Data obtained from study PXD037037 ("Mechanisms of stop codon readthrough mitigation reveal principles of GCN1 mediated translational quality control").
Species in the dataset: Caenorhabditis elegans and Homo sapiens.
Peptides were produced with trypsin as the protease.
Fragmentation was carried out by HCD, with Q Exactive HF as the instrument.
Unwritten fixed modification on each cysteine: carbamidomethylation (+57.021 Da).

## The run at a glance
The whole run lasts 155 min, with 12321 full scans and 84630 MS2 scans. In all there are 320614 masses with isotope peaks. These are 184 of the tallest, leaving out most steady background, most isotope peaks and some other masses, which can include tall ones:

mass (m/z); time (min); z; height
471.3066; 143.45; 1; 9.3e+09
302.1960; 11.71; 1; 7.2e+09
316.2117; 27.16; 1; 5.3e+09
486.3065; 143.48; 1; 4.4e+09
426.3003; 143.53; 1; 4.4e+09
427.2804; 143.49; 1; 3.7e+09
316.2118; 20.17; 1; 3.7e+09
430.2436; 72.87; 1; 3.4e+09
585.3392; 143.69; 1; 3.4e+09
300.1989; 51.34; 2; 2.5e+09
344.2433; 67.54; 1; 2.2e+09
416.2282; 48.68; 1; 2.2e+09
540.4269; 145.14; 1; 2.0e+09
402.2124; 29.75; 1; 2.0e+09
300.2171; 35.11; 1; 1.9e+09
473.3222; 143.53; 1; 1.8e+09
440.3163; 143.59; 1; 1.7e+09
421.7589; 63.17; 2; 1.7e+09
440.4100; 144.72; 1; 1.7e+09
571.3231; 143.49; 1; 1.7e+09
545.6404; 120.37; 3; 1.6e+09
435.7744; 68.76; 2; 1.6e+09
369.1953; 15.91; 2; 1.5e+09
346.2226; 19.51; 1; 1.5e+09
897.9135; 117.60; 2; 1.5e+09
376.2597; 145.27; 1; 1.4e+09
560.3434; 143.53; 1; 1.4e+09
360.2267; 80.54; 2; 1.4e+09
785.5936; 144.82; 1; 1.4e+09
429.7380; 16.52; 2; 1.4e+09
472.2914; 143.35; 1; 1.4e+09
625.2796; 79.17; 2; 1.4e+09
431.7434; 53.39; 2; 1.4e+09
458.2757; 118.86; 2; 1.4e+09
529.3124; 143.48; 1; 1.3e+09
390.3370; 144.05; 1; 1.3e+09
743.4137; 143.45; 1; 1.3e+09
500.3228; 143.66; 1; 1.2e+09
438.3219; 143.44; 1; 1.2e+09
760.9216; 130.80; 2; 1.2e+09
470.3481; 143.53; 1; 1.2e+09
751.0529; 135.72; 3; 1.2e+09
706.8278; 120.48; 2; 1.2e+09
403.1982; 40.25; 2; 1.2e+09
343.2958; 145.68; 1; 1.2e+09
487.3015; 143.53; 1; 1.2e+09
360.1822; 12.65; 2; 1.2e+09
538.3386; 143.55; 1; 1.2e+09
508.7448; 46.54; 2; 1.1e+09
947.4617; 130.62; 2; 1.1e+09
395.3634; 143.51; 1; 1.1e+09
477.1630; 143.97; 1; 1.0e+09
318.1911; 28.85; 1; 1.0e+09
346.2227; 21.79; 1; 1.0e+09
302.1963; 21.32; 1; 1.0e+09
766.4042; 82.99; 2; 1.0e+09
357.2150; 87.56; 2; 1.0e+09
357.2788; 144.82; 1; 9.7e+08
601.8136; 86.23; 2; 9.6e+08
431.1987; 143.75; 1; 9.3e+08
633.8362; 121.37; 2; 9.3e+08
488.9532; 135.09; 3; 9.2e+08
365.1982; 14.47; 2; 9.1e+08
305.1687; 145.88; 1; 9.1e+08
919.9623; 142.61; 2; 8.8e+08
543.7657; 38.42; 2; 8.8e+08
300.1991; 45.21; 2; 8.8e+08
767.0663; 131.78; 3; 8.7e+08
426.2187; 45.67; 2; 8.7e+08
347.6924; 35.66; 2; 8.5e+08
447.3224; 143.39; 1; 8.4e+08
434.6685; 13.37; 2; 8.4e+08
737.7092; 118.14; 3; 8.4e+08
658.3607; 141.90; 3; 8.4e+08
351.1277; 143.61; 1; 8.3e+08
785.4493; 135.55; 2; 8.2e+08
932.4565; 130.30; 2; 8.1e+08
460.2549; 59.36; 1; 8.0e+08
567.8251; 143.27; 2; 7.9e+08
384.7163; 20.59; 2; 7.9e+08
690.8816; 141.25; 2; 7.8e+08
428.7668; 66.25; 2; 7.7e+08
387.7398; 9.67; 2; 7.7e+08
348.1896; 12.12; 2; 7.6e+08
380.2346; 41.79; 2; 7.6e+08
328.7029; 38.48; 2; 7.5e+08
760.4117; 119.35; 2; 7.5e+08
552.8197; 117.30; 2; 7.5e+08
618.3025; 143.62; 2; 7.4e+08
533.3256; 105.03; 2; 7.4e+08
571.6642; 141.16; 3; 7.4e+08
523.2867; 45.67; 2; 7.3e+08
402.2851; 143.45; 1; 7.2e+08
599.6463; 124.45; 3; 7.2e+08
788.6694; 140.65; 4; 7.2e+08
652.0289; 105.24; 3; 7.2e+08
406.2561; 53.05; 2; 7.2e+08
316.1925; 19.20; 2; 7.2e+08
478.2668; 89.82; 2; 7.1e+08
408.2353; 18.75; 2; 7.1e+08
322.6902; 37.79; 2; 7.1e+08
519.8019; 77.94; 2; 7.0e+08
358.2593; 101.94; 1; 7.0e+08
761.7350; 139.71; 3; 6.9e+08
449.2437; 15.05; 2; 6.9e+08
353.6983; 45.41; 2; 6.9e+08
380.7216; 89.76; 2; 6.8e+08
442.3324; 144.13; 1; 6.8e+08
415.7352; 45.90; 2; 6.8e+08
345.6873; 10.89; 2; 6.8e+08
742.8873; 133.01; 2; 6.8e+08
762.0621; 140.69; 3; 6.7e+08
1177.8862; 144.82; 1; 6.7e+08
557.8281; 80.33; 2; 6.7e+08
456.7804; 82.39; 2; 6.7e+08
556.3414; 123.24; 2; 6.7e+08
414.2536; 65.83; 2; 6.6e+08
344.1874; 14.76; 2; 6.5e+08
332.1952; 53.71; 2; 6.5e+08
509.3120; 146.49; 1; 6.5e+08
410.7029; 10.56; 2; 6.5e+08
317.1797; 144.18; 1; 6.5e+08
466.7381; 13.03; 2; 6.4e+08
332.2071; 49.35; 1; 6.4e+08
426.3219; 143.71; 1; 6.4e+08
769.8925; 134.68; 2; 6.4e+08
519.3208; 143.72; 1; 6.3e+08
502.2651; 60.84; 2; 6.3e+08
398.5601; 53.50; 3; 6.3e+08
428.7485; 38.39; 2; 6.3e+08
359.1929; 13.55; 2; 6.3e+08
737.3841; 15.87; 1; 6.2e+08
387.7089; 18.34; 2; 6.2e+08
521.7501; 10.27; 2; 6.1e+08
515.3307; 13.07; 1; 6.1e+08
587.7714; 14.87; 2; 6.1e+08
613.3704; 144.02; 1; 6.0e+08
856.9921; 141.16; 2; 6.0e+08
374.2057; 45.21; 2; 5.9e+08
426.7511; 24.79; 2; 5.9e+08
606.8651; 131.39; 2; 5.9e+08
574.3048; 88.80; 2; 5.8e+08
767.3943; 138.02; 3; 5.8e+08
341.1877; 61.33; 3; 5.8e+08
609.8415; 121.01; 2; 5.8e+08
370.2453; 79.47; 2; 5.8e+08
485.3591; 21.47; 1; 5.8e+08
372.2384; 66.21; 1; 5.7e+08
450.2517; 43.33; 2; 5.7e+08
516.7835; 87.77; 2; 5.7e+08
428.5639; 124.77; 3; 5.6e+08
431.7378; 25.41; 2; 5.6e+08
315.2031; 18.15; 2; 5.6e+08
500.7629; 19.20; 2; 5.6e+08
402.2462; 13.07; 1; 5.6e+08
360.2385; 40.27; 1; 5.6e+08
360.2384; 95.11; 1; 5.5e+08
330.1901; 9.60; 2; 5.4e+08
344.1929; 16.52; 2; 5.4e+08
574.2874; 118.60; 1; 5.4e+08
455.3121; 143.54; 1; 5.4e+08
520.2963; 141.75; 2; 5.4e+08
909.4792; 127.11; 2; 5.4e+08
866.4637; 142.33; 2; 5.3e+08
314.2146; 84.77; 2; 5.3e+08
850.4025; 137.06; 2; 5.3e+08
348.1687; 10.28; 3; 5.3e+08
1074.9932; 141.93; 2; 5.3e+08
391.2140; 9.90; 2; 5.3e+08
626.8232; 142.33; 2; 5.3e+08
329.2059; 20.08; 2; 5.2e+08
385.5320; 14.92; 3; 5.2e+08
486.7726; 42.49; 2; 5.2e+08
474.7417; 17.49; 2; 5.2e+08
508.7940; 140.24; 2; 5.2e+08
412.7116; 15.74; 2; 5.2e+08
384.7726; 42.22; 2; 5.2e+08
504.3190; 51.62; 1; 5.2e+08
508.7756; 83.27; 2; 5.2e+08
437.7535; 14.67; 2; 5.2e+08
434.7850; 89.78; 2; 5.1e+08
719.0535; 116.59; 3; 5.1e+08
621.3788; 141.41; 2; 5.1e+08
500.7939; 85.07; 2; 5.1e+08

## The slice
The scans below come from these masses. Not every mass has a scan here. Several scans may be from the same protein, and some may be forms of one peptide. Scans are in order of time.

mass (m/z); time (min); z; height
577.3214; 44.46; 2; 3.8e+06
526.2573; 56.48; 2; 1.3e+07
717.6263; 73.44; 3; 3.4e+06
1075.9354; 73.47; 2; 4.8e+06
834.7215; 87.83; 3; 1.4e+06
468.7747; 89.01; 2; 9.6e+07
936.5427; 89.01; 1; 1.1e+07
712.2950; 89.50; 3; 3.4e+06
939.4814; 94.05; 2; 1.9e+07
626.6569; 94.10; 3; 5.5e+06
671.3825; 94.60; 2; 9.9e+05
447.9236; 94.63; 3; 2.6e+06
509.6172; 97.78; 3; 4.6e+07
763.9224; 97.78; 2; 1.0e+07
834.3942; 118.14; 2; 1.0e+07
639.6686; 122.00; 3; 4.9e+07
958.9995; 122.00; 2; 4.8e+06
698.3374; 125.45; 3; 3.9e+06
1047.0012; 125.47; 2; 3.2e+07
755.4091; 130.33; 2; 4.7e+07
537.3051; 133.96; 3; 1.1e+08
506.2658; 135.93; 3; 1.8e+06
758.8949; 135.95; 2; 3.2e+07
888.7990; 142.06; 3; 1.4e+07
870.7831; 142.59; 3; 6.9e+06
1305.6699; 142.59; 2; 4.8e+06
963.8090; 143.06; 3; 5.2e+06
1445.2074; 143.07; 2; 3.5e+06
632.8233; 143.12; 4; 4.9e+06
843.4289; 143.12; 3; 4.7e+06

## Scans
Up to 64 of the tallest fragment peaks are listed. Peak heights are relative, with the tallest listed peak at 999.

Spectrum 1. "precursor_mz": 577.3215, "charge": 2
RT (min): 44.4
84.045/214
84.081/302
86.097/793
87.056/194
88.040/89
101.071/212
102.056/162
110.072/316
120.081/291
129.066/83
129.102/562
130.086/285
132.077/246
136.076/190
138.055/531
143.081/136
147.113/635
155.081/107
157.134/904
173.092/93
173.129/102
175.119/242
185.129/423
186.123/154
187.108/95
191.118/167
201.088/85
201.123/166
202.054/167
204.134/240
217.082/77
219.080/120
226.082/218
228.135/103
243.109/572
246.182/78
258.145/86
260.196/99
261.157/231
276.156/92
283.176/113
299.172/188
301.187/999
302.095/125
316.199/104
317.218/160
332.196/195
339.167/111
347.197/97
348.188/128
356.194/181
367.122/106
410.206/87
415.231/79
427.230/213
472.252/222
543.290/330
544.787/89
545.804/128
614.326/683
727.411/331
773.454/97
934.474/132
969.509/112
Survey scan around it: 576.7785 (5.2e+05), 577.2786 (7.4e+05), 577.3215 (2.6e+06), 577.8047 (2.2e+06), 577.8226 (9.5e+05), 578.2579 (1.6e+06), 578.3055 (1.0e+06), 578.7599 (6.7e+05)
Explained peaks:
147.113	y1+
204.134	y2+
301.187	y3+
415.231	y4+
472.252	y5+
543.290	y6+
614.326	y7+
727.411	y8+
969.509	y10+
185.129	b2+
299.172	b3+
427.230	b4+
129.102	y1-H2O+
130.086	y1-NH3+
186.123	y2-H2O+
187.108	y2-NH3+
283.176	y3-H2O+
410.206	b4-NH3+
157.134	a2+
129.066	internal-AG
143.081	internal-AA
155.081	internal-PG
228.135	internal-IN
243.109	internal-NQ
356.194	internal-INQ
84.045	imm Q-NH3
84.081	imm K-NH3
86.097	imm L/I
87.056	imm N
101.071	imm Q
Ranked matches:
#1 AINQLAAGNPGK (prob. 99%)
Source protein: Peptidase_M13_N domain-containing protein (nep-17, O45569)

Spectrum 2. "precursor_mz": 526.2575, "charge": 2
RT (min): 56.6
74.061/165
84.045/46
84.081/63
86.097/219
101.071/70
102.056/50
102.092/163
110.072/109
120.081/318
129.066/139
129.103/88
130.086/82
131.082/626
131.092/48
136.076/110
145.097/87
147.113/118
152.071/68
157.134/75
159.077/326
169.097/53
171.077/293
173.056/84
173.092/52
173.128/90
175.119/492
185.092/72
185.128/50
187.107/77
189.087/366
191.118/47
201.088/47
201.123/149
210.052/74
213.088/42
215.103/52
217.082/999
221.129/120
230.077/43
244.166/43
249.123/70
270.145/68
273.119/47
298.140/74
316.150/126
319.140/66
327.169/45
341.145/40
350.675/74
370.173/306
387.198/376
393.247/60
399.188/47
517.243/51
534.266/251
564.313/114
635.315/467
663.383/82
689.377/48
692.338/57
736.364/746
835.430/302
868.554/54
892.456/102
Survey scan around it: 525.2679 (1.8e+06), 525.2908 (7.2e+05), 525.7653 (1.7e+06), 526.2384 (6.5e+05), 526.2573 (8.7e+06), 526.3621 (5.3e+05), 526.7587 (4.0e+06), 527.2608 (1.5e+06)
Explained peaks:
175.119	y1+
387.198	y3+
534.266	y4+
635.315	y5+
736.364	y6+
835.430	y7+
217.082	b2+
316.150	b3+
273.119	y2-NH3+
370.173	y3-NH3+
298.140	b3-H2O+
399.188	b4-H2O+
74.061	a1+
189.087	a2+
173.128	internal-VT-CO
185.092	internal-PD-CO
187.107	internal-DV-CO
201.123	internal-VT
213.088	internal-PD
215.103	internal-DV
221.129	internal-TF-CO
249.123	internal-TF
120.081	imm F
Ranked matches:
#1 TDVTTFPDR (prob. 99%)
Source protein: Peptidase_M13_N domain-containing protein (nep-17, O45569)

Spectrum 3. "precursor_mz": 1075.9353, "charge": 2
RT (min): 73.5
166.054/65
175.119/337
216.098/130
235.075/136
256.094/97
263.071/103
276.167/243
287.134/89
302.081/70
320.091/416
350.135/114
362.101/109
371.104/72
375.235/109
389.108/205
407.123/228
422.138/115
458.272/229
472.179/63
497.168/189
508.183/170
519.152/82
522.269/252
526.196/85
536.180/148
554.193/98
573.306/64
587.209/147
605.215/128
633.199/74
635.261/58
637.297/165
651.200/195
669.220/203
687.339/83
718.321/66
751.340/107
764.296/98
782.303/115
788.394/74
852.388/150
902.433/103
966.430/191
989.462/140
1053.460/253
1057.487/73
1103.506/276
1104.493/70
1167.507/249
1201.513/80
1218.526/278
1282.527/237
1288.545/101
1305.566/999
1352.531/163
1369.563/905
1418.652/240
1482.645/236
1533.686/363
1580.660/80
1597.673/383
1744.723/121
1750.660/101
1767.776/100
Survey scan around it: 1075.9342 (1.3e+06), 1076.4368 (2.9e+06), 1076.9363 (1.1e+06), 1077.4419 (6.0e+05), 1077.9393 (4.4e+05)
Explained peaks:
175.119	y1+
276.167	y2+
375.235	y3+
522.269	y4+
637.297	y5+
751.340	y6+
852.388	y7+
966.430	y8+
1053.460	y9+
1167.507	y10+
1282.527	y11+
1369.563	y12+
1482.645	y13+
1597.673	y14+
320.091	b3+
407.123	b4+
554.193	b5+
669.220	b6+
782.303	b7+
458.272	y4-CH4SO+
687.339	y6-CH4SO+
788.394	y7-CH4SO+
902.433	y8-CH4SO+
989.462	y9-CH4SO+
1103.506	y10-CH4SO+
1218.526	y11-CH4SO+
1305.566	y12-CH4SO+
1352.531	y12-NH3+
1418.652	y13-CH4SO+
1533.686	y14-CH4SO+
1580.660	y14-NH3+
1767.776	y16-CH4SO+
256.094	b3-CH4SO+
302.081	b3-H2O+
389.108	b4-H2O+
536.180	b5-H2O+
605.215	b6-CH4SO+
764.296	b7-H2O+
526.196	a5+
216.098	internal-NT
235.075	internal-M(+15.99)S
263.071	internal-DM(+15.99)
350.135	internal-SFD
497.168	internal-DM(+15.99)SF
Ranked matches:
#1 GDM(+15.99)SFDISDNSNTNDM(+15.99)VTR (prob. 99%)
Source protein: Peptidase_M13_N domain-containing protein (nep-17, O45569)

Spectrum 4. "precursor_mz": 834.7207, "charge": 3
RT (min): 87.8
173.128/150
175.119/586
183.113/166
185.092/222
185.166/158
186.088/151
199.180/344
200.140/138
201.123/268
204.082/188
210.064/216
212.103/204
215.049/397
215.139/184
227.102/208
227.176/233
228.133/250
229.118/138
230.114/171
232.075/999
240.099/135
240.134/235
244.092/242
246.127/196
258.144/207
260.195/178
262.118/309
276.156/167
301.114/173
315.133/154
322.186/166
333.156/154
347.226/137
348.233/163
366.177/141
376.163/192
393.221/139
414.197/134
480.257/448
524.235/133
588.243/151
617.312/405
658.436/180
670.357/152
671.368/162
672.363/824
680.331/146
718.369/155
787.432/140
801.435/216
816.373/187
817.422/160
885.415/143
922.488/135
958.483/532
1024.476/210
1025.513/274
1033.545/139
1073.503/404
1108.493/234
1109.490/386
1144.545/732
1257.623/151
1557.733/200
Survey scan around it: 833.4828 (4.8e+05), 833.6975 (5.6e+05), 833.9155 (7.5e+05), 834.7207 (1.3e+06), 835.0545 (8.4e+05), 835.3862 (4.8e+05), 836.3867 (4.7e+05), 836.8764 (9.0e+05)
Explained peaks:
175.119	y1+
322.186	y2+
393.221	y3+
480.257	y4+
617.312	y5+
787.432	y7+
958.483	y9+
1073.503	y10+
1144.545	y11+
1257.623	y12+
1557.733	y15+
232.075	b2+
588.243	b6+
885.415	y17-NH3++
204.082	a2+
228.133	internal-GGI
244.092	internal-DGA
301.114	internal-GEN
414.197	internal-GENI
Ranked matches:
#1 ACIDGAQTQGENIADNGGIHSAFR (prob. 99%)
Source protein: Peptidase_M13_N domain-containing protein (nep-17, O45569)

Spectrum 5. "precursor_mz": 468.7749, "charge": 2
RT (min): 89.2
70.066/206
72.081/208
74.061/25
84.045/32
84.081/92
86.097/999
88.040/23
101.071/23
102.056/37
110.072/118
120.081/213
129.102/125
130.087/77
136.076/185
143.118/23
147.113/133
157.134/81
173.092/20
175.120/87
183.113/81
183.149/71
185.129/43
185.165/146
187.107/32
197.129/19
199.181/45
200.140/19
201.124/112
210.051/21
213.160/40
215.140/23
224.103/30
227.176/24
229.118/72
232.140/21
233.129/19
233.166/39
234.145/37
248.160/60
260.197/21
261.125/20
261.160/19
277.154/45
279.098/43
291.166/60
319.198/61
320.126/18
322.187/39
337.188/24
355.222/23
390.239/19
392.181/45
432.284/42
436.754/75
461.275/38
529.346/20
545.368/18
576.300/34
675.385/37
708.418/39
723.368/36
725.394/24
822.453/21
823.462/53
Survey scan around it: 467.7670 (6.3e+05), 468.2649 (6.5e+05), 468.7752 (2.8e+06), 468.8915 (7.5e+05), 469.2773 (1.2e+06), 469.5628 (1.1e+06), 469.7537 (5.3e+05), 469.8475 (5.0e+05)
Explained peaks:
147.113	y1+
248.160	y2+
319.198	y3+
432.284	y4+
545.368	y5+
708.418	y6+
823.462	y7+
229.118	b2+
392.181	b3+
129.102	y1-H2O+
130.087	y1-NH3+
201.124	a2+
157.134	internal-LA-CO
173.092	internal-AT
185.129	internal-LA
199.181	internal-LL-CO
227.176	internal-LL
277.154	internal-YL
279.098	internal-DY
390.239	internal-YLL
461.275	internal-YLLA
74.061	imm T
84.081	imm K-NH3
86.097	imm L/I
88.040	imm D
136.076	imm Y
Ranked matches:
#1 LDYLLATK (prob. 98%)
Source protein: Peptidase_M13_N domain-containing protein (nep-17, O45569)

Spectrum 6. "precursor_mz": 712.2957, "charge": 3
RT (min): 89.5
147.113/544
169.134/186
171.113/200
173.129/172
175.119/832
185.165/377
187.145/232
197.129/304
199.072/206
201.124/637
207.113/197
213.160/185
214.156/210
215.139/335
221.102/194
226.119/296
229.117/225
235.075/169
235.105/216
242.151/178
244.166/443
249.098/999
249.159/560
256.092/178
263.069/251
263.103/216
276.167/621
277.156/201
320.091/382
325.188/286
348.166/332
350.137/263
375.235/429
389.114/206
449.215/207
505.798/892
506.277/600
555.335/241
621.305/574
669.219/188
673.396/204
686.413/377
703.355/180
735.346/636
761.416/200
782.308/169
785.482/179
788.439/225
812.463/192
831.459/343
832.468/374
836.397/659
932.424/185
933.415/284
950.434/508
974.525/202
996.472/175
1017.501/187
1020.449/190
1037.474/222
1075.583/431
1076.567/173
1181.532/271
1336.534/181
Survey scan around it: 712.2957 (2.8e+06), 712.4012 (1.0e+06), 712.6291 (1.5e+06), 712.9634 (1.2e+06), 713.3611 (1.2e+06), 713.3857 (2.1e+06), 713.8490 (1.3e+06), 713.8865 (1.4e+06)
Relative to scan 3, this peptide measures about 15.99 Da lighter. Recurring here: that scan's b3+, b6+, b7+, y1+, y2+ and y3+. Shifted by that mass: scan 3's y4+ to 506.277, y5+ to 621.305, y6+ to 735.346, y7+ to 836.397, y8+ to 950.434.
Explained peaks:
175.119	y1+
276.167	y2+
375.235	y3+
506.277	y4+
621.305	y5+
735.346	y6+
836.397	y7+
950.434	y8+
1037.474	y9+
320.091	b3+
669.219	b6+
782.308	b7+
932.424	y8-H2O+
933.415	y8-NH3+
1020.449	y9-NH3+
1336.534	y12-NH3+
256.092	b3-CH4SO+
389.114	b4-H2O+
350.137	internal-SFD
Ranked matches:
#1 GDM(+15.99)SFDISDNSNTNDMVTR (prob. 99%)
Source protein: Peptidase_M13_N domain-containing protein (nep-17, O45569)

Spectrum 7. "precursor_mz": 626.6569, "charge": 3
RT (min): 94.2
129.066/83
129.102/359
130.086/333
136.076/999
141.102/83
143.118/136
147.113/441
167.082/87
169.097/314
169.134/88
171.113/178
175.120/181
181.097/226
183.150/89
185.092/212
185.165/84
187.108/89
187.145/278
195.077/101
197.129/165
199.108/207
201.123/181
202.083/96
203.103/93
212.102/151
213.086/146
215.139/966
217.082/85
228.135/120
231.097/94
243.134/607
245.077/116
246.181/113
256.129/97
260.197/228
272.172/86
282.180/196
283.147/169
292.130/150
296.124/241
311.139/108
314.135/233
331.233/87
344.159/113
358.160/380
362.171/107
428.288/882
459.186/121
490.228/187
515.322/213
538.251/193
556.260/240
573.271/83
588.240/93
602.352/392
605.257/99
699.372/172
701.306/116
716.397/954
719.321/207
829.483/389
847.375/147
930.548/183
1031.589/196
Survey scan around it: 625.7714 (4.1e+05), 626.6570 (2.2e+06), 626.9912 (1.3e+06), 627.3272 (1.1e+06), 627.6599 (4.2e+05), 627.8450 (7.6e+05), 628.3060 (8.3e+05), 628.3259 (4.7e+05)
Explained peaks:
147.113	y1+
260.197	y2+
331.233	y3+
428.288	y4+
515.322	y5+
602.352	y6+
716.397	y7+
829.483	y8+
1031.589	y10+
243.134	b2+
358.160	b3+
556.260	b5+
719.321	b6+
847.375	b7+
129.102	y1-H2O+
130.086	y1-NH3+
699.372	y7-NH3+
538.251	b5-H2O+
701.306	b6-H2O+
215.139	a2+
141.102	internal-PA-CO
167.082	internal-SP-H2O
169.097	internal-PA
171.113	internal-PT-CO
181.097	internal-PT-H2O
185.092	internal-SP
199.108	internal-PT
202.083	internal-NS
203.103	internal-TT
213.086	internal-DP
217.082	internal-ED-CO
228.135	internal-IN
245.077	internal-ED
256.129	internal-SPA
282.180	internal-PAL
292.130	internal-YQ
296.124	internal-DPT-H2O
314.135	internal-DPT
344.159	internal-PTY-H2O
362.171	internal-PTY
490.228	internal-PTYQ
136.076	imm Y
Ranked matches:
#1 LEDPTYQTTINSSPALK (prob. 99%)
Source protein: Peptidase_M13_N domain-containing protein (nep-17, O45569)

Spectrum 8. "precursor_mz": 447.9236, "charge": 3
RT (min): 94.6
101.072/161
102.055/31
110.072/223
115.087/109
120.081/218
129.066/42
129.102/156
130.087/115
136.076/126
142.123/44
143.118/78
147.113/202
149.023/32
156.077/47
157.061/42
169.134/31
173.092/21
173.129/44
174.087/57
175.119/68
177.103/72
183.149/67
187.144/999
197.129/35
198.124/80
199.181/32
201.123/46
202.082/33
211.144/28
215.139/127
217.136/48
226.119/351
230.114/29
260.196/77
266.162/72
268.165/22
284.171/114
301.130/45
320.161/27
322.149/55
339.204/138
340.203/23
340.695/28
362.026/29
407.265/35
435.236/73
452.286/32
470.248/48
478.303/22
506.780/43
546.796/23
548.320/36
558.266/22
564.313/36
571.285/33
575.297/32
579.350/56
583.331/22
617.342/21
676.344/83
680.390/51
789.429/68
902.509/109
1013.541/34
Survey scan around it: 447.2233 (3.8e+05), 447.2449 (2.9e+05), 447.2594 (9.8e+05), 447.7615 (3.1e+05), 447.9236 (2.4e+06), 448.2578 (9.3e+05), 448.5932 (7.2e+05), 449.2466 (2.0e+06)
Explained peaks:
147.113	y1+
284.171	y2+
575.297	y4+
676.344	y5+
789.429	y6+
902.509	y7+
564.313	y9++
215.139	b2+
129.102	y1-H2O+
130.087	y1-NH3+
266.162	y2-H2O+
558.266	y4-NH3+
1013.541	y8-NH3+
506.780	y8-H2O++
197.129	b2-H2O+
187.144	a2+
183.149	internal-LP-CO
198.124	internal-PQ-CO
211.144	internal-LP
226.119	internal-PQ
230.114	internal-TQ
301.130	internal-YH
339.204	internal-LPQ
452.286	internal-LPQL
101.072	imm Q
110.072	imm H
136.076	imm Y
Ranked matches:
#1 TLPQLLTQYHK (prob. 99%)
Source protein: Peptidase_M13_N domain-containing protein (nep-17, O45569)

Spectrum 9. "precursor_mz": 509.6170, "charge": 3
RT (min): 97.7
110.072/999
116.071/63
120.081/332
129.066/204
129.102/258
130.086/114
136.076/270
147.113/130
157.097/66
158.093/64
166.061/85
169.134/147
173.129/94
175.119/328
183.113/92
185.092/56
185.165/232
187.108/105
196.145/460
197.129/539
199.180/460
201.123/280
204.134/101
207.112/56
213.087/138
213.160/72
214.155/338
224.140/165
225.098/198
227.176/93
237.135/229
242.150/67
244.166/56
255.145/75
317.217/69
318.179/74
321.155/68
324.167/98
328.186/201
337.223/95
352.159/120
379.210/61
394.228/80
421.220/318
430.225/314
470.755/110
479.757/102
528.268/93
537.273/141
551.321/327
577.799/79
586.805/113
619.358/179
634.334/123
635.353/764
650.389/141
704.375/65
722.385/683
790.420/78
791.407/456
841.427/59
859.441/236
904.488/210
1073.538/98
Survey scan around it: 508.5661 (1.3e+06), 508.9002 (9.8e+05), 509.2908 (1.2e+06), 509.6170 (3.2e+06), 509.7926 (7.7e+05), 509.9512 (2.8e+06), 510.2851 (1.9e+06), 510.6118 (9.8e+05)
Explained peaks:
175.119	y1+
635.353	y5+
318.179	y5++
722.385	y6+
859.441	y7+
430.225	y7++
479.757	y8++
1073.538	y9+
537.273	y9++
586.805	y10++
242.150	b2+
158.093	y1-NH3+
321.155	y2-NH3+
704.375	y6-H2O+
841.427	y7-H2O+
421.220	y7-H2O++
470.755	y8-H2O++
528.268	y9-H2O++
577.799	y10-H2O++
224.140	b2-H2O+
337.223	b3-H2O+
551.321	b5-H2O+
650.389	b6-H2O+
394.228	b7-H2O++
214.155	a2+
157.097	internal-SP-CO
173.129	internal-SI-CO
183.113	internal-SI-H2O
185.092	internal-SP
185.165	internal-LV-CO
199.180	internal-IL-CO
201.123	internal-SI
213.160	internal-LV
225.098	internal-HS
227.176	internal-IL
237.135	internal-VH
324.167	internal-VHS
328.186	internal-LVD
352.159	internal-DVH
110.072	imm H
136.076	imm Y
Ranked matches:
#1 QILVDVHSPSIYR (prob. 99%)
Source protein: Peptidase_M13_N domain-containing protein (nep-17, O45569)

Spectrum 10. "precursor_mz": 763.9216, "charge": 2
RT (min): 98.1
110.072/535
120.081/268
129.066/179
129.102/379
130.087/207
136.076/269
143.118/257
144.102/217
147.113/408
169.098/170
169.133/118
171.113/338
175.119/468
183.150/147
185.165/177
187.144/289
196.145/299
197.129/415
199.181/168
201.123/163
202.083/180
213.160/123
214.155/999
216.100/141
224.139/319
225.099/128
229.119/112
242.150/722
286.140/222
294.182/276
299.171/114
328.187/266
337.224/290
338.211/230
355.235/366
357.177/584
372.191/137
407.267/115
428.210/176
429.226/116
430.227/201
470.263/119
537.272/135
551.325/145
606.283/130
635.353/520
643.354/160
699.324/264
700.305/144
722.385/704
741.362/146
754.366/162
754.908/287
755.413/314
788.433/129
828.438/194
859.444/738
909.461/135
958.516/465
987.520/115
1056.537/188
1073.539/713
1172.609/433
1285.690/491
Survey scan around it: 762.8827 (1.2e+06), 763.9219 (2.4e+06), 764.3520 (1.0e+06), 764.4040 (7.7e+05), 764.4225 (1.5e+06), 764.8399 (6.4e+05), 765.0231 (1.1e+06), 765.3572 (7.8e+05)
Same neutral mass as scan 9, at another charge and at about the same time. The peaks in common include that scan's b2+, y1+, y5+, y6+, y7+, y7++, y9+ and y9++.
Explained peaks:
175.119	y1+
635.353	y5+
722.385	y6+
859.444	y7+
430.227	y7++
958.516	y8+
1073.539	y9+
537.272	y9++
1172.609	y10+
1285.690	y11+
643.354	y11++
242.150	b2+
355.235	b3+
224.139	b2-H2O+
337.224	b3-H2O+
338.211	b3-NH3+
551.325	b5-H2O+
788.433	b7-NH3+
214.155	a2+
755.413	p-NH3++
185.165	internal-LV-CO
201.123	internal-SI
213.160	internal-LV
225.099	internal-HS
328.187	internal-LVD
110.072	imm H
136.076	imm Y
Ranked matches:
#1 QILVDVHSPSIYR (prob. 99%)
Source protein: Peptidase_M13_N domain-containing protein (nep-17, O45569)

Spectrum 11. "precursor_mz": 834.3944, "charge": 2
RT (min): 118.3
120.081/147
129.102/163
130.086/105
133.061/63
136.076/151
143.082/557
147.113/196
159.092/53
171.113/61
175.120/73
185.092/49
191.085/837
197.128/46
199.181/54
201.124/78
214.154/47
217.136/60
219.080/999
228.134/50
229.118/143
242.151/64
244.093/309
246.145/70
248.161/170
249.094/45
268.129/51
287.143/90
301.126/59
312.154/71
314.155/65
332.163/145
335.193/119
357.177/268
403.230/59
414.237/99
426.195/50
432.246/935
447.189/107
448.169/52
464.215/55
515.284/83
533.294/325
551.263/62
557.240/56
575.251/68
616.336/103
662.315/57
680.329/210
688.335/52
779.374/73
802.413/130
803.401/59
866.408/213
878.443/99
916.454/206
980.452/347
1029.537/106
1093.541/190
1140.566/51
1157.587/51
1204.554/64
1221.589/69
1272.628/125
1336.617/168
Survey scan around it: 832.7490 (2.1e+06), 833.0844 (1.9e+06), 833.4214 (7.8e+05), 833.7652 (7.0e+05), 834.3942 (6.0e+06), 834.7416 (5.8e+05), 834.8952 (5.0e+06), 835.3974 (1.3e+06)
Explained peaks:
147.113	y1+
248.161	y2+
335.193	y3+
432.246	y4+
533.294	y5+
680.329	y6+
866.408	y7+
980.452	y8+
1093.541	y9+
1221.589	y10+
1336.617	y11+
219.080	b2+
332.163	b3+
447.189	b4+
575.251	b5+
688.335	b6+
129.102	y1-H2O+
130.086	y1-NH3+
414.237	y4-H2O+
515.284	y5-H2O+
662.315	y6-H2O+
802.413	y7-CH4SO+
916.454	y8-CH4SO+
1029.537	y9-CH4SO+
1272.628	y11-CH4SO+
314.155	b3-H2O+
557.240	b5-H2O+
191.085	a2+
185.092	internal-PS
201.124	internal-ID-CO
214.154	internal-QL-CO
228.134	internal-LN
229.118	internal-ID
242.151	internal-QL
244.093	internal-DQ
357.177	internal-IDQ
159.092	imm W
Ranked matches:
#1 SMIDQLNWM(+15.99)TPSTK (prob. 99%)
Source protein: Peptidase_M13_N domain-containing protein (nep-17, O45569)

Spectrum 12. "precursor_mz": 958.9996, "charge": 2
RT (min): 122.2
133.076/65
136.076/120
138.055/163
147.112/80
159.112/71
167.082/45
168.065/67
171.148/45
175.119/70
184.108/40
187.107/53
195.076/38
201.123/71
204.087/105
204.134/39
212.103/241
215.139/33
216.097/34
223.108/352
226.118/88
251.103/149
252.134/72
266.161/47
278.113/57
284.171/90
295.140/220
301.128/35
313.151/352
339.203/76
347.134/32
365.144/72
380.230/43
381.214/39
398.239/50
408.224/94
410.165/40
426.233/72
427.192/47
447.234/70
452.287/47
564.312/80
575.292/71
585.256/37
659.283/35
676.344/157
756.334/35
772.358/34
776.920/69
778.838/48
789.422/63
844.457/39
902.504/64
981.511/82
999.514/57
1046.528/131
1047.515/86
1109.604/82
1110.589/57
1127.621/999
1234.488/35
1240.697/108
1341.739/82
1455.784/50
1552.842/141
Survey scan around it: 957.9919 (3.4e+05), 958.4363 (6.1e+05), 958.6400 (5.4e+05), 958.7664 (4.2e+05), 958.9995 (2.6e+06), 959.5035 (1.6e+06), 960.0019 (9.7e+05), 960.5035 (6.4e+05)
Relative to scan 8, this peptide measures about 575.24 Da heavier. Shared peaks include that scan's y1+, y2+, y4+, y5+, y6+, y7+ and y9++.
Explained peaks:
147.112	y1+
284.171	y2+
447.234	y3+
575.292	y4+
676.344	y5+
789.422	y6+
902.504	y7+
1127.621	y9+
564.312	y9++
1240.697	y10+
1341.739	y11+
1455.784	y12+
1552.842	y13+
776.920	y13++
251.103	b2+
365.144	b3+
266.161	y2-H2O+
1109.604	y9-H2O+
1110.589	y9-NH3+
347.134	b3-H2O+
659.283	b6-H2O+
772.358	b7-H2O+
223.108	a2+
184.108	internal-NP-CO
212.103	internal-NP
215.139	internal-TL
216.097	internal-NT
226.118	internal-PQ
278.113	internal-YN
295.140	internal-PNT-H2O
301.128	internal-YH
313.151	internal-PNT
339.203	internal-LPQ
426.233	internal-PNTL
427.192	internal-NPNT
452.287	internal-LPQL
136.076	imm Y
Ranked matches:
#1 SYNPNTLPQLLTQYHK (prob. 99%)
Source protein: Peptidase_M13_N domain-containing protein (nep-17, O45569)

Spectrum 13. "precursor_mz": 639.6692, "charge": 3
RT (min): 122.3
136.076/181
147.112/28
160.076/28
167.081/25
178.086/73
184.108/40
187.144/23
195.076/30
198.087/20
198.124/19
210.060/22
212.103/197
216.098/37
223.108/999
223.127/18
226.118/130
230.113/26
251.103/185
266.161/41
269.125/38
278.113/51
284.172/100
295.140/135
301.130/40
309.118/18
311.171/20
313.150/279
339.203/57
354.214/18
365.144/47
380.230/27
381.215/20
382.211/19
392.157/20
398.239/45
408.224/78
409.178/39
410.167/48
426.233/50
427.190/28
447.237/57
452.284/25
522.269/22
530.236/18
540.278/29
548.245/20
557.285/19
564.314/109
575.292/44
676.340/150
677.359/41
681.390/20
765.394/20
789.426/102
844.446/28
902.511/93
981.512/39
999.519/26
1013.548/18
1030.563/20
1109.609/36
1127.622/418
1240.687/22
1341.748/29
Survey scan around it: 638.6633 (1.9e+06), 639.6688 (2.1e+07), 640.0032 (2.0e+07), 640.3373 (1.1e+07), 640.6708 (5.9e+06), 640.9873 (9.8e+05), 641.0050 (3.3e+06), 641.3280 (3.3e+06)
The same neutral mass as scan 12, in a different charge state and at about the same time. Recurring here: scan 12's y4+, y5+, y6+, y7+, y9+, y9++, y10+ and y11+.
Explained peaks:
147.112	y1+
284.172	y2+
447.237	y3+
575.292	y4+
676.340	y5+
789.426	y6+
902.511	y7+
1030.563	y8+
1127.622	y9+
564.314	y9++
1240.687	y10+
1341.748	y11+
251.103	b2+
365.144	b3+
266.161	y2-H2O+
557.285	y4-H2O+
1013.548	y8-NH3+
1109.609	y9-H2O+
223.108	a2+
184.108	internal-NP-CO
198.087	internal-NT-H2O
198.124	internal-PQ-CO
212.103	internal-NP
216.098	internal-NT
226.118	internal-PQ
230.113	internal-TQ
278.113	internal-YN
295.140	internal-PNT-H2O
301.130	internal-YH
313.150	internal-PNT
339.203	internal-LPQ
426.233	internal-PNTL
427.190	internal-NPNT
452.284	internal-LPQL
530.236	internal-TQYH
681.390	internal-PQLLTQ
136.076	imm Y
Ranked matches:
#1 SYNPNTLPQLLTQYHK (prob. 99%)
Source protein: Peptidase_M13_N domain-containing protein (nep-17, O45569)

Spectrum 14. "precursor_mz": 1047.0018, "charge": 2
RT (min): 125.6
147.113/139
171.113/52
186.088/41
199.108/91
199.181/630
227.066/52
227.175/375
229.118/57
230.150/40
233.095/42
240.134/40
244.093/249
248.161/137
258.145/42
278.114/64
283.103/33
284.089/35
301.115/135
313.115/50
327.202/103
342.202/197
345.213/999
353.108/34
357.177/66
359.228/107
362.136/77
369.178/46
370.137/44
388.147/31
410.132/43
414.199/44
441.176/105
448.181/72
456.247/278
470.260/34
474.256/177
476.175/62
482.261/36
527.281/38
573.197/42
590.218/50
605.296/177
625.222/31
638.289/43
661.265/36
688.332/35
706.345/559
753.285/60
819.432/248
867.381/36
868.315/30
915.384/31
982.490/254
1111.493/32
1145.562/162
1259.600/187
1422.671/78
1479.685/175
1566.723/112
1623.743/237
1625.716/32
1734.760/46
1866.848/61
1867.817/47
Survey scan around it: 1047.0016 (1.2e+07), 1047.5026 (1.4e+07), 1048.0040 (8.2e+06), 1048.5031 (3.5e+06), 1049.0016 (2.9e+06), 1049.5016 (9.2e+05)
Explained peaks:
147.113	y1+
248.161	y2+
345.213	y3+
474.256	y4+
605.296	y5+
706.345	y6+
819.432	y7+
982.490	y8+
1145.562	y9+
1259.600	y10+
1422.671	y11+
1479.685	y12+
1566.723	y13+
1623.743	y14+
227.175	b2+
342.202	b3+
470.260	b4+
527.281	b5+
1111.493	b10+
230.150	y2-H2O+
327.202	y3-H2O+
456.247	y4-H2O+
688.332	y6-H2O+
1734.760	y15-NH3+
199.181	a2+
171.113	internal-PT-CO
186.088	internal-QG
199.108	internal-PT
229.118	internal-LD
233.095	internal-TM
244.093	internal-DQ
278.114	internal-YN
301.115	internal-DQG
357.177	internal-LDQ
362.136	internal-TME
388.147	internal-DQGS
414.199	internal-LDQG
441.176	internal-YNY
Ranked matches:
#1 LLDQGSGYNYYITMEPTK (prob. 99%)
Source protein: Peptidase_M13_N domain-containing protein (nep-17, O45569)

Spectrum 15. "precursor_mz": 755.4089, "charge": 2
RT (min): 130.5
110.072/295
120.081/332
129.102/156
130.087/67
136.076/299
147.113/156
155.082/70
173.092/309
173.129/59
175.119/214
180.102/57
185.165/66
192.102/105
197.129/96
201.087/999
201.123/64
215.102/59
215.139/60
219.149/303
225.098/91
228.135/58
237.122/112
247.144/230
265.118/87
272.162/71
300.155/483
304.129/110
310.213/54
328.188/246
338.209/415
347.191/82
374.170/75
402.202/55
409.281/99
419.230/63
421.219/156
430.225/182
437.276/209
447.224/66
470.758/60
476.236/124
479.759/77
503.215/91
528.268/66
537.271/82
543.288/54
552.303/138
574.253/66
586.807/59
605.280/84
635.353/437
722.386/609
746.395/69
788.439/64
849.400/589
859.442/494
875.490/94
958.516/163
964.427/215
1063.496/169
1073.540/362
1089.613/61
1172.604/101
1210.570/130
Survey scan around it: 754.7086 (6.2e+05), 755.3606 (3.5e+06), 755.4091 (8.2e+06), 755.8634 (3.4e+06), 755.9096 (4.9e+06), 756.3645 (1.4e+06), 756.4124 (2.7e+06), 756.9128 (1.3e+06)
Against scan 10, the neutral mass is about 17.03 Da lighter. Recurring here: scan 10's y5+, y6+, y7+, y7++, y8+, y9+, y9++ and y10+. Shifted by that mass: that scan's b3+ to 338.209.
Explained peaks:
175.119	y1+
635.353	y5+
722.386	y6+
859.442	y7+
430.225	y7++
958.516	y8+
479.759	y8++
1073.540	y9+
537.271	y9++
1172.604	y10+
338.209	b3+
437.276	b4+
552.303	b5+
788.439	b7+
421.219	y7-H2O++
470.758	y8-H2O++
528.268	y9-H2O++
197.129	a2+
310.213	a3+
409.281	a4+
746.395	p-H2O++
173.129	internal-SI-CO
201.123	internal-SI
215.102	internal-VD
225.098	internal-HS
328.188	internal-LVD
110.072	imm H
136.076	imm Y
Ranked matches:
#1 (-17.03)-QILVDVHSPSIYR (prob. 99%)
Source protein: Peptidase_M13_N domain-containing protein (nep-17, O45569)
Apparently also in the isolation window: AEVFVDPFEEAEK (2+, m/z 755.36): y1+ 147.113, b2+ 201.087, b3+ 300.155, y3+ 347.191, b4+ 447.224, y4+ 476.236, y5+ 605.280, y7+ 849.400, y8+ 964.427, y9+ 1063.496, y10+ 1210.570

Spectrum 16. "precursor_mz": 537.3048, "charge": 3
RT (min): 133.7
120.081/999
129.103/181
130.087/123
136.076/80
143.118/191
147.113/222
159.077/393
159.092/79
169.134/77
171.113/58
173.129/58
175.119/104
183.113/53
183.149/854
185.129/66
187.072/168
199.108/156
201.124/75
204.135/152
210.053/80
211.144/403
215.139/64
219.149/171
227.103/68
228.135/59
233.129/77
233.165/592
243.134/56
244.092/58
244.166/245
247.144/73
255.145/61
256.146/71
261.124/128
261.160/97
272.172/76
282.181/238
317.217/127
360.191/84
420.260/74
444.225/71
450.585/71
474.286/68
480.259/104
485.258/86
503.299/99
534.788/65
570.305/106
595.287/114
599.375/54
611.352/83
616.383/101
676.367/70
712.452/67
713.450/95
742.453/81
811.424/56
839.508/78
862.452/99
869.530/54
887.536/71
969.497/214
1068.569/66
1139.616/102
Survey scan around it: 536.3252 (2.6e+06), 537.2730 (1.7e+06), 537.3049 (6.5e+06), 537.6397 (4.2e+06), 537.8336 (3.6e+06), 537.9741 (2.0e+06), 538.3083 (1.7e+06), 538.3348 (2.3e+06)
Explained peaks:
147.113	y1+
474.286	y4+
611.352	y5+
811.424	y7+
969.497	y9+
485.258	y9++
1068.569	y10+
534.788	y10++
1139.616	y11+
570.305	y11++
450.585	y13+++
261.160	b2+
129.103	y1-H2O+
130.087	y1-NH3+
233.165	a2+
228.135	internal-AVG
282.181	internal-PIA
120.081	imm F
Ranked matches:
#1 FLPIAVGTAEHVLDK (prob. 99%)
Source protein: Peptidase_M13_N domain-containing protein (nep-17, O45569)

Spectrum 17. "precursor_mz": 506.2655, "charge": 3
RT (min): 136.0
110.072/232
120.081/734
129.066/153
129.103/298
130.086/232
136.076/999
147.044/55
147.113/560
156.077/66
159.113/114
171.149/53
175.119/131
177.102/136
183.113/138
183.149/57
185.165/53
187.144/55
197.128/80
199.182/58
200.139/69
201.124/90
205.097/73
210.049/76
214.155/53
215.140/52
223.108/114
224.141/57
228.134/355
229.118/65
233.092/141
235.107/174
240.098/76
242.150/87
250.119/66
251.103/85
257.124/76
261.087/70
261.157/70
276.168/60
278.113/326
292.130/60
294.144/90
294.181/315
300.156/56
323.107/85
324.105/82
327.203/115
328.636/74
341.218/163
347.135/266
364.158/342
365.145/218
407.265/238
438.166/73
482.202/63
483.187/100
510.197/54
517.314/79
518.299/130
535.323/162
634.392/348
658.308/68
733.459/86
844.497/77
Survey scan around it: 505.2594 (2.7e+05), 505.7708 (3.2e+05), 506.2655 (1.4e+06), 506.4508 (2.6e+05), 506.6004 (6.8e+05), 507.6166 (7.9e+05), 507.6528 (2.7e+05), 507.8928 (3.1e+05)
Explained peaks:
147.113	y1+
294.181	y2+
407.265	y3+
535.323	y4+
634.392	y5+
733.459	y6+
278.113	b2+
365.145	b3+
129.103	y1-H2O+
130.086	y1-NH3+
276.168	y2-H2O+
517.314	y4-H2O+
518.299	y4-NH3+
844.497	y7-NH3+
261.087	b2-NH3+
347.135	b3-H2O+
510.197	b4-H2O+
250.119	a2+
200.139	internal-QV-CO
214.155	internal-QL-CO
223.108	internal-SY-CO
228.134	internal-QV
233.092	internal-SY-H2O
242.150	internal-QL
251.103	internal-SY
257.124	internal-QQ
292.130	internal-YQ
327.203	internal-QVV
341.218	internal-VQL
120.081	imm F
136.076	imm Y
Ranked matches:
#1 YNSYQQVVQLFK (prob. 99%)
Source protein: Peptidase_M13_N domain-containing protein (nep-17, O45569)

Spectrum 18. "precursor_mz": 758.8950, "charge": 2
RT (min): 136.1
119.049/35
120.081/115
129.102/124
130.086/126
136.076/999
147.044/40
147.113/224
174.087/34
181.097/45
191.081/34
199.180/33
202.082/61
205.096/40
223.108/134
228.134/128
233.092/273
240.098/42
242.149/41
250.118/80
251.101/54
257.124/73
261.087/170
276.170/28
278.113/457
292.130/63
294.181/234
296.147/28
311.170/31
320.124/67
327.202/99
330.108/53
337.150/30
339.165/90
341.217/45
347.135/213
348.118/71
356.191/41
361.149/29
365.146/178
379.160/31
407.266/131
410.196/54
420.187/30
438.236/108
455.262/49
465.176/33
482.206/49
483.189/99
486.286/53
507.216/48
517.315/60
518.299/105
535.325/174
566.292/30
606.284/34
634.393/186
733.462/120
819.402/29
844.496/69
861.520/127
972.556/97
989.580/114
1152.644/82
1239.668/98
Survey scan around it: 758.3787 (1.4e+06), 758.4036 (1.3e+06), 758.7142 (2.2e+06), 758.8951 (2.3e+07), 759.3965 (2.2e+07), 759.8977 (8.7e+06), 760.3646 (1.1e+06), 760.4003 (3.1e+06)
Same neutral mass as scan 17, in a different charge state and at about the same time. Shared peaks include that scan's b2+, b3+, y1+, y2+, y3+, y4+, y5+ and y6+.
Explained peaks:
147.113	y1+
294.181	y2+
407.266	y3+
535.325	y4+
634.393	y5+
733.462	y6+
861.520	y7+
989.580	y8+
1152.644	y9+
1239.668	y10+
278.113	b2+
365.146	b3+
129.102	y1-H2O+
130.086	y1-NH3+
276.170	y2-H2O+
517.315	y4-H2O+
518.299	y4-NH3+
844.496	y7-NH3+
972.556	y8-NH3+
261.087	b2-NH3+
347.135	b3-H2O+
348.118	b3-NH3+
250.118	a2+
337.150	a3+
174.087	internal-NS-CO
202.082	internal-NS
223.108	internal-SY-CO
228.134	internal-QV
233.092	internal-SY-H2O
242.149	internal-QL
251.101	internal-SY
257.124	internal-QQ
292.130	internal-YQ
327.202	internal-QVV
341.217	internal-VQL
356.191	internal-QQV
361.149	internal-SYQ-H2O
379.160	internal-SYQ
420.187	internal-YQQ
455.262	internal-QQVV
507.216	internal-SYQQ
120.081	imm F
136.076	imm Y
Ranked matches:
#1 YNSYQQVVQLFK (prob. 99%)
Source protein: Peptidase_M13_N domain-containing protein (nep-17, O45569)

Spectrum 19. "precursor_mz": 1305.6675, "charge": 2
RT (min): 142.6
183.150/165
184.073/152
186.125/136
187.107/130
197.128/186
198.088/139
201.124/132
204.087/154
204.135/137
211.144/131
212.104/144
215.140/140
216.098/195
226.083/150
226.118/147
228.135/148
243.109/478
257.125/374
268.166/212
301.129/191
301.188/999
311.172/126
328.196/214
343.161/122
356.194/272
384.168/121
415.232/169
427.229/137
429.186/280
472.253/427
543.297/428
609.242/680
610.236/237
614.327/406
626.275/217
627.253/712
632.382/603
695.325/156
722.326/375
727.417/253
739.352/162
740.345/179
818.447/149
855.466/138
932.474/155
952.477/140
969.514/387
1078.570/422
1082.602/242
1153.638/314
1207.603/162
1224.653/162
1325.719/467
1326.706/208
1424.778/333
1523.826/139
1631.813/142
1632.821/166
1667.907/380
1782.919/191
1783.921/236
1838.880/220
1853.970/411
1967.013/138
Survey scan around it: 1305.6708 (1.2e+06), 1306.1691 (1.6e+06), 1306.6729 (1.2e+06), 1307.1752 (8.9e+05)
Relative to scan 1, this peptide measures about 1456.69 Da heavier. Recurring here: scan 1's y2+, y3+, y4+, y5+, y6+, y7+, y8+ and y10+.
Explained peaks:
204.135	y2+
301.188	y3+
415.232	y4+
472.253	y5+
543.297	y6+
614.327	y7+
727.417	y8+
855.466	y9+
969.514	y10+
1082.602	y11+
1153.638	y12+
1224.653	y13+
1325.719	y14+
1424.778	y15+
1667.907	y18+
1782.919	y19+
1853.970	y20+
243.109	b2+
429.186	b3+
186.125	y2-H2O+
187.107	y2-NH3+
952.477	y10-NH3+
226.083	b2-NH3+
626.275	b5-H2O+
627.253	b5-NH3+
739.352	b6-H2O+
740.345	b6-NH3+
197.128	internal-TI-H2O
198.088	internal-NT-H2O
201.124	internal-VT
212.104	internal-NP
215.140	internal-TI
216.098	internal-NT
228.135	internal-IN
301.129	internal-NW
356.194	internal-INQ
427.229	internal-AINQ
1783.921	y19+ isotope
Ranked matches:
#1 QNWNTIADGSVVTAAINQLAAGNPGK (prob. 99%)
Source protein: Peptidase_M13_N domain-containing protein (nep-17, O45569)

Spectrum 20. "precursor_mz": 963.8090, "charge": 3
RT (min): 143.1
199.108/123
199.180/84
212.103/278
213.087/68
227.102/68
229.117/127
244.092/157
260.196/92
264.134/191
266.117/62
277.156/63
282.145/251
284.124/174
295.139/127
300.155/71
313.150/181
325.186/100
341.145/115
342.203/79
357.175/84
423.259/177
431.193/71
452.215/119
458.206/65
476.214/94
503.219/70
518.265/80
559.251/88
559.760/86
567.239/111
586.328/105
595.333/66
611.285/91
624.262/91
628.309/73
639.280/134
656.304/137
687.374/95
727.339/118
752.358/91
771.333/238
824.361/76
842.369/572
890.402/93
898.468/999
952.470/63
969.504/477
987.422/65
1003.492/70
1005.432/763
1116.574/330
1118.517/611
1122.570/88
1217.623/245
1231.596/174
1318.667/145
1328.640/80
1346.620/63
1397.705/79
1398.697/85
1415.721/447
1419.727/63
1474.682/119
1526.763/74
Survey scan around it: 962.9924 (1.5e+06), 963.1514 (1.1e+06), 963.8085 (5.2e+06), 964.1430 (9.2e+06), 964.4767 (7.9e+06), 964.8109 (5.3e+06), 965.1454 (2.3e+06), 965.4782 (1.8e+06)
Explained peaks:
260.196	y2+
423.259	y3+
586.328	y4+
687.374	y5+
898.468	y7+
969.504	y8+
1116.574	y9+
1217.623	y10+
1318.667	y11+
1415.721	y12+
213.087	b2+
284.124	b3+
341.145	b4+
567.239	b6+
624.262	b7+
771.333	b8+
842.369	b9+
1005.432	b10+
1118.517	b11+
1231.596	b12+
1346.620	b13+
1474.682	b14+
952.470	y8-NH3+
1397.705	y12-H2O+
1398.697	y12-NH3+
1526.763	y13-NH3+
266.117	b3-H2O+
824.361	b9-H2O+
987.422	b10-H2O+
313.150	a4+
199.108	internal-PT
212.103	internal-PN
227.102	internal-PE
229.117	internal-ID
244.092	internal-DQ
277.156	internal-YL
282.145	internal-PTT-H2O
300.155	internal-PTT
342.203	internal-LID
357.175	internal-IDQ
431.193	internal-PEGF
452.215	internal-PAGPE
476.214	internal-PNTY
518.265	internal-PTTFA
639.280	internal-PNTYY
752.358	internal-PNTYYL
Ranked matches:
#1 DPAGPEGFAYLIDQPTTFAPNTYYLK (prob. 98%)
Source protein: Peptidase_M13_N domain-containing protein (nep-17, O45569)

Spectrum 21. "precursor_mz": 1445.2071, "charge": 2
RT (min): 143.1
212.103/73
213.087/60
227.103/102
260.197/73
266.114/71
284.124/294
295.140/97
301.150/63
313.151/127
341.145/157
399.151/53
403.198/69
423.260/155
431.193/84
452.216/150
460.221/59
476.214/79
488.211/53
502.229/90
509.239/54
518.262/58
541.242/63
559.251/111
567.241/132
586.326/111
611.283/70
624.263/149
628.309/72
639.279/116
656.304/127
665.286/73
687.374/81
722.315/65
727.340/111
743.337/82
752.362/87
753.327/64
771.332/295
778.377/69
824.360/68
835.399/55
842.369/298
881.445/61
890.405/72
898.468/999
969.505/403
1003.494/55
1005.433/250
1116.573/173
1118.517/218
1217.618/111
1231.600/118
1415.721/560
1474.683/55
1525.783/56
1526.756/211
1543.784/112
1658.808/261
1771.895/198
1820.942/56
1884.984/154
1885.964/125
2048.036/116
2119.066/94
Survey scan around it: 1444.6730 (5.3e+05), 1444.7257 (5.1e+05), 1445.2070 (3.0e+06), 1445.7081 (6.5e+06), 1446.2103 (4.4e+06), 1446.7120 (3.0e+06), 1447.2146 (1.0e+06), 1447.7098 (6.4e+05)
The same neutral mass as scan 20, at another charge and at about the same time. Shared peaks include that scan's y3+, y4+, y5+, y7+, y8+, y9+, y10+ and y12+.
Explained peaks:
260.197	y2+
423.260	y3+
586.326	y4+
687.374	y5+
898.468	y7+
969.505	y8+
1116.573	y9+
1217.618	y10+
1415.721	y12+
1543.784	y13+
1658.808	y14+
1771.895	y15+
1884.984	y16+
2048.036	y17+
2119.066	y18+
213.087	b2+
284.124	b3+
341.145	b4+
567.241	b6+
624.263	b7+
771.332	b8+
842.369	b9+
1005.433	b10+
1118.517	b11+
1231.600	b12+
1474.683	b14+
881.445	y7-NH3+
1525.783	y13-H2O+
1526.756	y13-NH3+
266.114	b3-H2O+
753.327	b8-H2O+
824.360	b9-H2O+
313.151	a4+
743.337	a8+
212.103	internal-PN
227.103	internal-PE
431.193	internal-PEGF
452.216	internal-PAGPE
476.214	internal-PNTY
502.229	internal-PEGFA
509.239	internal-PAGPEG
518.262	internal-PTTFA
639.279	internal-PNTYY
752.362	internal-PNTYYL
Ranked matches:
#1 DPAGPEGFAYLIDQPTTFAPNTYYLK (prob. 99%)
Source protein: Peptidase_M13_N domain-containing protein (nep-17, O45569)

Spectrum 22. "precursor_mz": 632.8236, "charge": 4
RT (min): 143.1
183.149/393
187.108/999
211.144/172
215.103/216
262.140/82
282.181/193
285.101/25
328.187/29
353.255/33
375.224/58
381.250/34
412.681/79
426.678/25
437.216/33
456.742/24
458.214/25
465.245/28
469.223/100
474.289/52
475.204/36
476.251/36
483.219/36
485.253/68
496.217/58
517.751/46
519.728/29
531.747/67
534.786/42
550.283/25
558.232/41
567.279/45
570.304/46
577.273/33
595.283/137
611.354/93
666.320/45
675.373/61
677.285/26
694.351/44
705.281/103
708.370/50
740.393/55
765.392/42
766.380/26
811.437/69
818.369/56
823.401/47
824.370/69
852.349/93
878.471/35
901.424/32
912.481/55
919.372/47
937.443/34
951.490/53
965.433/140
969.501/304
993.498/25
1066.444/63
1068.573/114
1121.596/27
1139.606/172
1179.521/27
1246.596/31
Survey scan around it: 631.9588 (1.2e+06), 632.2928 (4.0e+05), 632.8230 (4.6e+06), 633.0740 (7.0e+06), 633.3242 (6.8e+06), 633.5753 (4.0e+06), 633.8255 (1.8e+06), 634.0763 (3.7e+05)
Compared with scan 16, this peptide measures about 918.37 Da heavier. Shared peaks include that scan's y5+, y7+, y9+, y9++, y10+, y10++, y11+ and y11++. Moved by the same mass: scan 16's b2+ to 1179.521 (b9+ here).
Explained peaks:
262.140	y2+
375.224	y3+
474.289	y4+
611.354	y5+
740.393	y6+
811.437	y7+
912.481	y8+
456.742	y8++
969.501	y9+
485.253	y9++
1068.573	y10+
534.786	y10++
1139.606	y11+
570.304	y11++
675.373	y13++
215.103	b2+
919.372	b7+
1066.444	b8+
1179.521	b9+
951.490	y9-H2O+
476.251	y9-H2O++
1121.596	y11-H2O+
187.108	a2+
183.149	internal-LP-CO
211.144	internal-LP
282.181	internal-PIA
285.101	internal-HM(+15.99)
328.187	internal-VLD
381.250	internal-PIAV
437.216	internal-AEHV
465.245	internal-HVLD
Ranked matches:
#1 DVFSWHM(+15.99)FLPIAVGTAEHVLDK (prob. 99%)
Source protein: Peptidase_M13_N domain-containing protein (nep-17, O45569)

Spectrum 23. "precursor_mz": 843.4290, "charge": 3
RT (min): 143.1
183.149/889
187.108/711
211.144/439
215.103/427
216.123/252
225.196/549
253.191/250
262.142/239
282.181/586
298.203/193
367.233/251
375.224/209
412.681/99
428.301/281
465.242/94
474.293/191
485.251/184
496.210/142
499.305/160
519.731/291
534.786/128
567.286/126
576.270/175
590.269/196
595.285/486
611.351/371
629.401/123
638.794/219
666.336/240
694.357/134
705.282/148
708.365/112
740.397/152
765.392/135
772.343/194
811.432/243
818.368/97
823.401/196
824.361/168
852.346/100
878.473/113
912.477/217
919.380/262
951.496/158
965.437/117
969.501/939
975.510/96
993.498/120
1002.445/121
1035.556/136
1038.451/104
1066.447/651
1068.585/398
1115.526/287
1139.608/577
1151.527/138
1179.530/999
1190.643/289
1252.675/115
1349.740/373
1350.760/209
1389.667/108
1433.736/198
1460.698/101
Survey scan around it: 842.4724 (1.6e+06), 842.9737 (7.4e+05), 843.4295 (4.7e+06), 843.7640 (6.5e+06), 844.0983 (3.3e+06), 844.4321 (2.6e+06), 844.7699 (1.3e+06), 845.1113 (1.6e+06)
Same neutral mass as scan 22, at another charge and at about the same time. The peaks in common include that scan's y5+, y6+, y7+, y8+, y9+, y9++, y10++ and y11+.
Explained peaks:
262.142	y2+
375.224	y3+
474.293	y4+
611.351	y5+
740.397	y6+
811.432	y7+
912.477	y8+
969.501	y9+
485.251	y9++
534.786	y10++
1139.608	y11+
1349.740	y13+
215.103	b2+
772.343	b6+
919.380	b7+
1066.447	b8+
1179.530	b9+
590.269	b9++
638.794	b10++
1389.667	b11+
1460.698	b12+
951.496	y9-H2O+
1002.445	b8-CH4SO+
1115.526	b9-CH4SO+
187.108	a2+
1038.451	a8+
183.149	internal-LP-CO
211.144	internal-LP
282.181	internal-PIA
465.242	internal-HVLD
Ranked matches:
#1 DVFSWHM(+15.99)FLPIAVGTAEHVLDK (prob. 99%)
Source protein: Peptidase_M13_N domain-containing protein (nep-17, O45569)

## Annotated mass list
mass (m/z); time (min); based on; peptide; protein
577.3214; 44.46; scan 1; AINQLAAGNPGK; nep-17
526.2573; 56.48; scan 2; TDVTTFPDR; nep-17
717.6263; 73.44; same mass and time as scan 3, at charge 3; GDM(+15.99)SFDISDNSNTNDM(+15.99)VTR; nep-17
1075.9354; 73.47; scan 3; GDM(+15.99)SFDISDNSNTNDM(+15.99)VTR; nep-17
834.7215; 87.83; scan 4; ACIDGAQTQGENIADNGGIHSAFR; nep-17
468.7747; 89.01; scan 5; LDYLLATK; nep-17
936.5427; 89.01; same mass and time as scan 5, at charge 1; LDYLLATK; nep-17
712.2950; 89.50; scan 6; GDM(+15.99)SFDISDNSNTNDMVTR; nep-17
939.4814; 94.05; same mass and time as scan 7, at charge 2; LEDPTYQTTINSSPALK; nep-17
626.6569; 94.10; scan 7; LEDPTYQTTINSSPALK; nep-17
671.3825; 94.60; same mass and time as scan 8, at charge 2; TLPQLLTQYHK; nep-17
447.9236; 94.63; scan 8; TLPQLLTQYHK; nep-17
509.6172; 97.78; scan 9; QILVDVHSPSIYR; nep-17
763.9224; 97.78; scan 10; QILVDVHSPSIYR; nep-17
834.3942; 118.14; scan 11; SMIDQLNWM(+15.99)TPSTK; nep-17
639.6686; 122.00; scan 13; SYNPNTLPQLLTQYHK; nep-17
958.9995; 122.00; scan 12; SYNPNTLPQLLTQYHK; nep-17
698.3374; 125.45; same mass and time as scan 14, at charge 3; LLDQGSGYNYYITMEPTK; nep-17
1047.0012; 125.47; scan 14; LLDQGSGYNYYITMEPTK; nep-17
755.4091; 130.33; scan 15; (-17.03)-QILVDVHSPSIYR; nep-17
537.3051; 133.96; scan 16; FLPIAVGTAEHVLDK; nep-17
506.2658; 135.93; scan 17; YNSYQQVVQLFK; nep-17
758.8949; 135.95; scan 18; YNSYQQVVQLFK; nep-17
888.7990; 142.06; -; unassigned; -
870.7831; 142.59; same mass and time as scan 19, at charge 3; QNWNTIADGSVVTAAINQLAAGNPGK; nep-17
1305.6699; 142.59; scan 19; QNWNTIADGSVVTAAINQLAAGNPGK; nep-17
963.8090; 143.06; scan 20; DPAGPEGFAYLIDQPTTFAPNTYYLK; nep-17
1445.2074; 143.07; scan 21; DPAGPEGFAYLIDQPTTFAPNTYYLK; nep-17
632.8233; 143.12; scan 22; DVFSWHM(+15.99)FLPIAVGTAEHVLDK; nep-17
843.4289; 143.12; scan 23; DVFSWHM(+15.99)FLPIAVGTAEHVLDK; nep-17

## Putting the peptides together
- Scans 1, 2, 3, 4, 5, 6, 7, 8, 9, 10, 11, 12, 13, 14, 15, 16, 17, 18, 19, 20, 21, 22 and 23: 16 peptides of Peptidase_M13_N domain-containing protein (nep-17, O45569). These scans cover residues 94-105, 128-146, 175-200, 216-224, 253-278, 321-328, 342-397, 528-541, 717-740, 790-802 and 919-935 of its 1589 residues.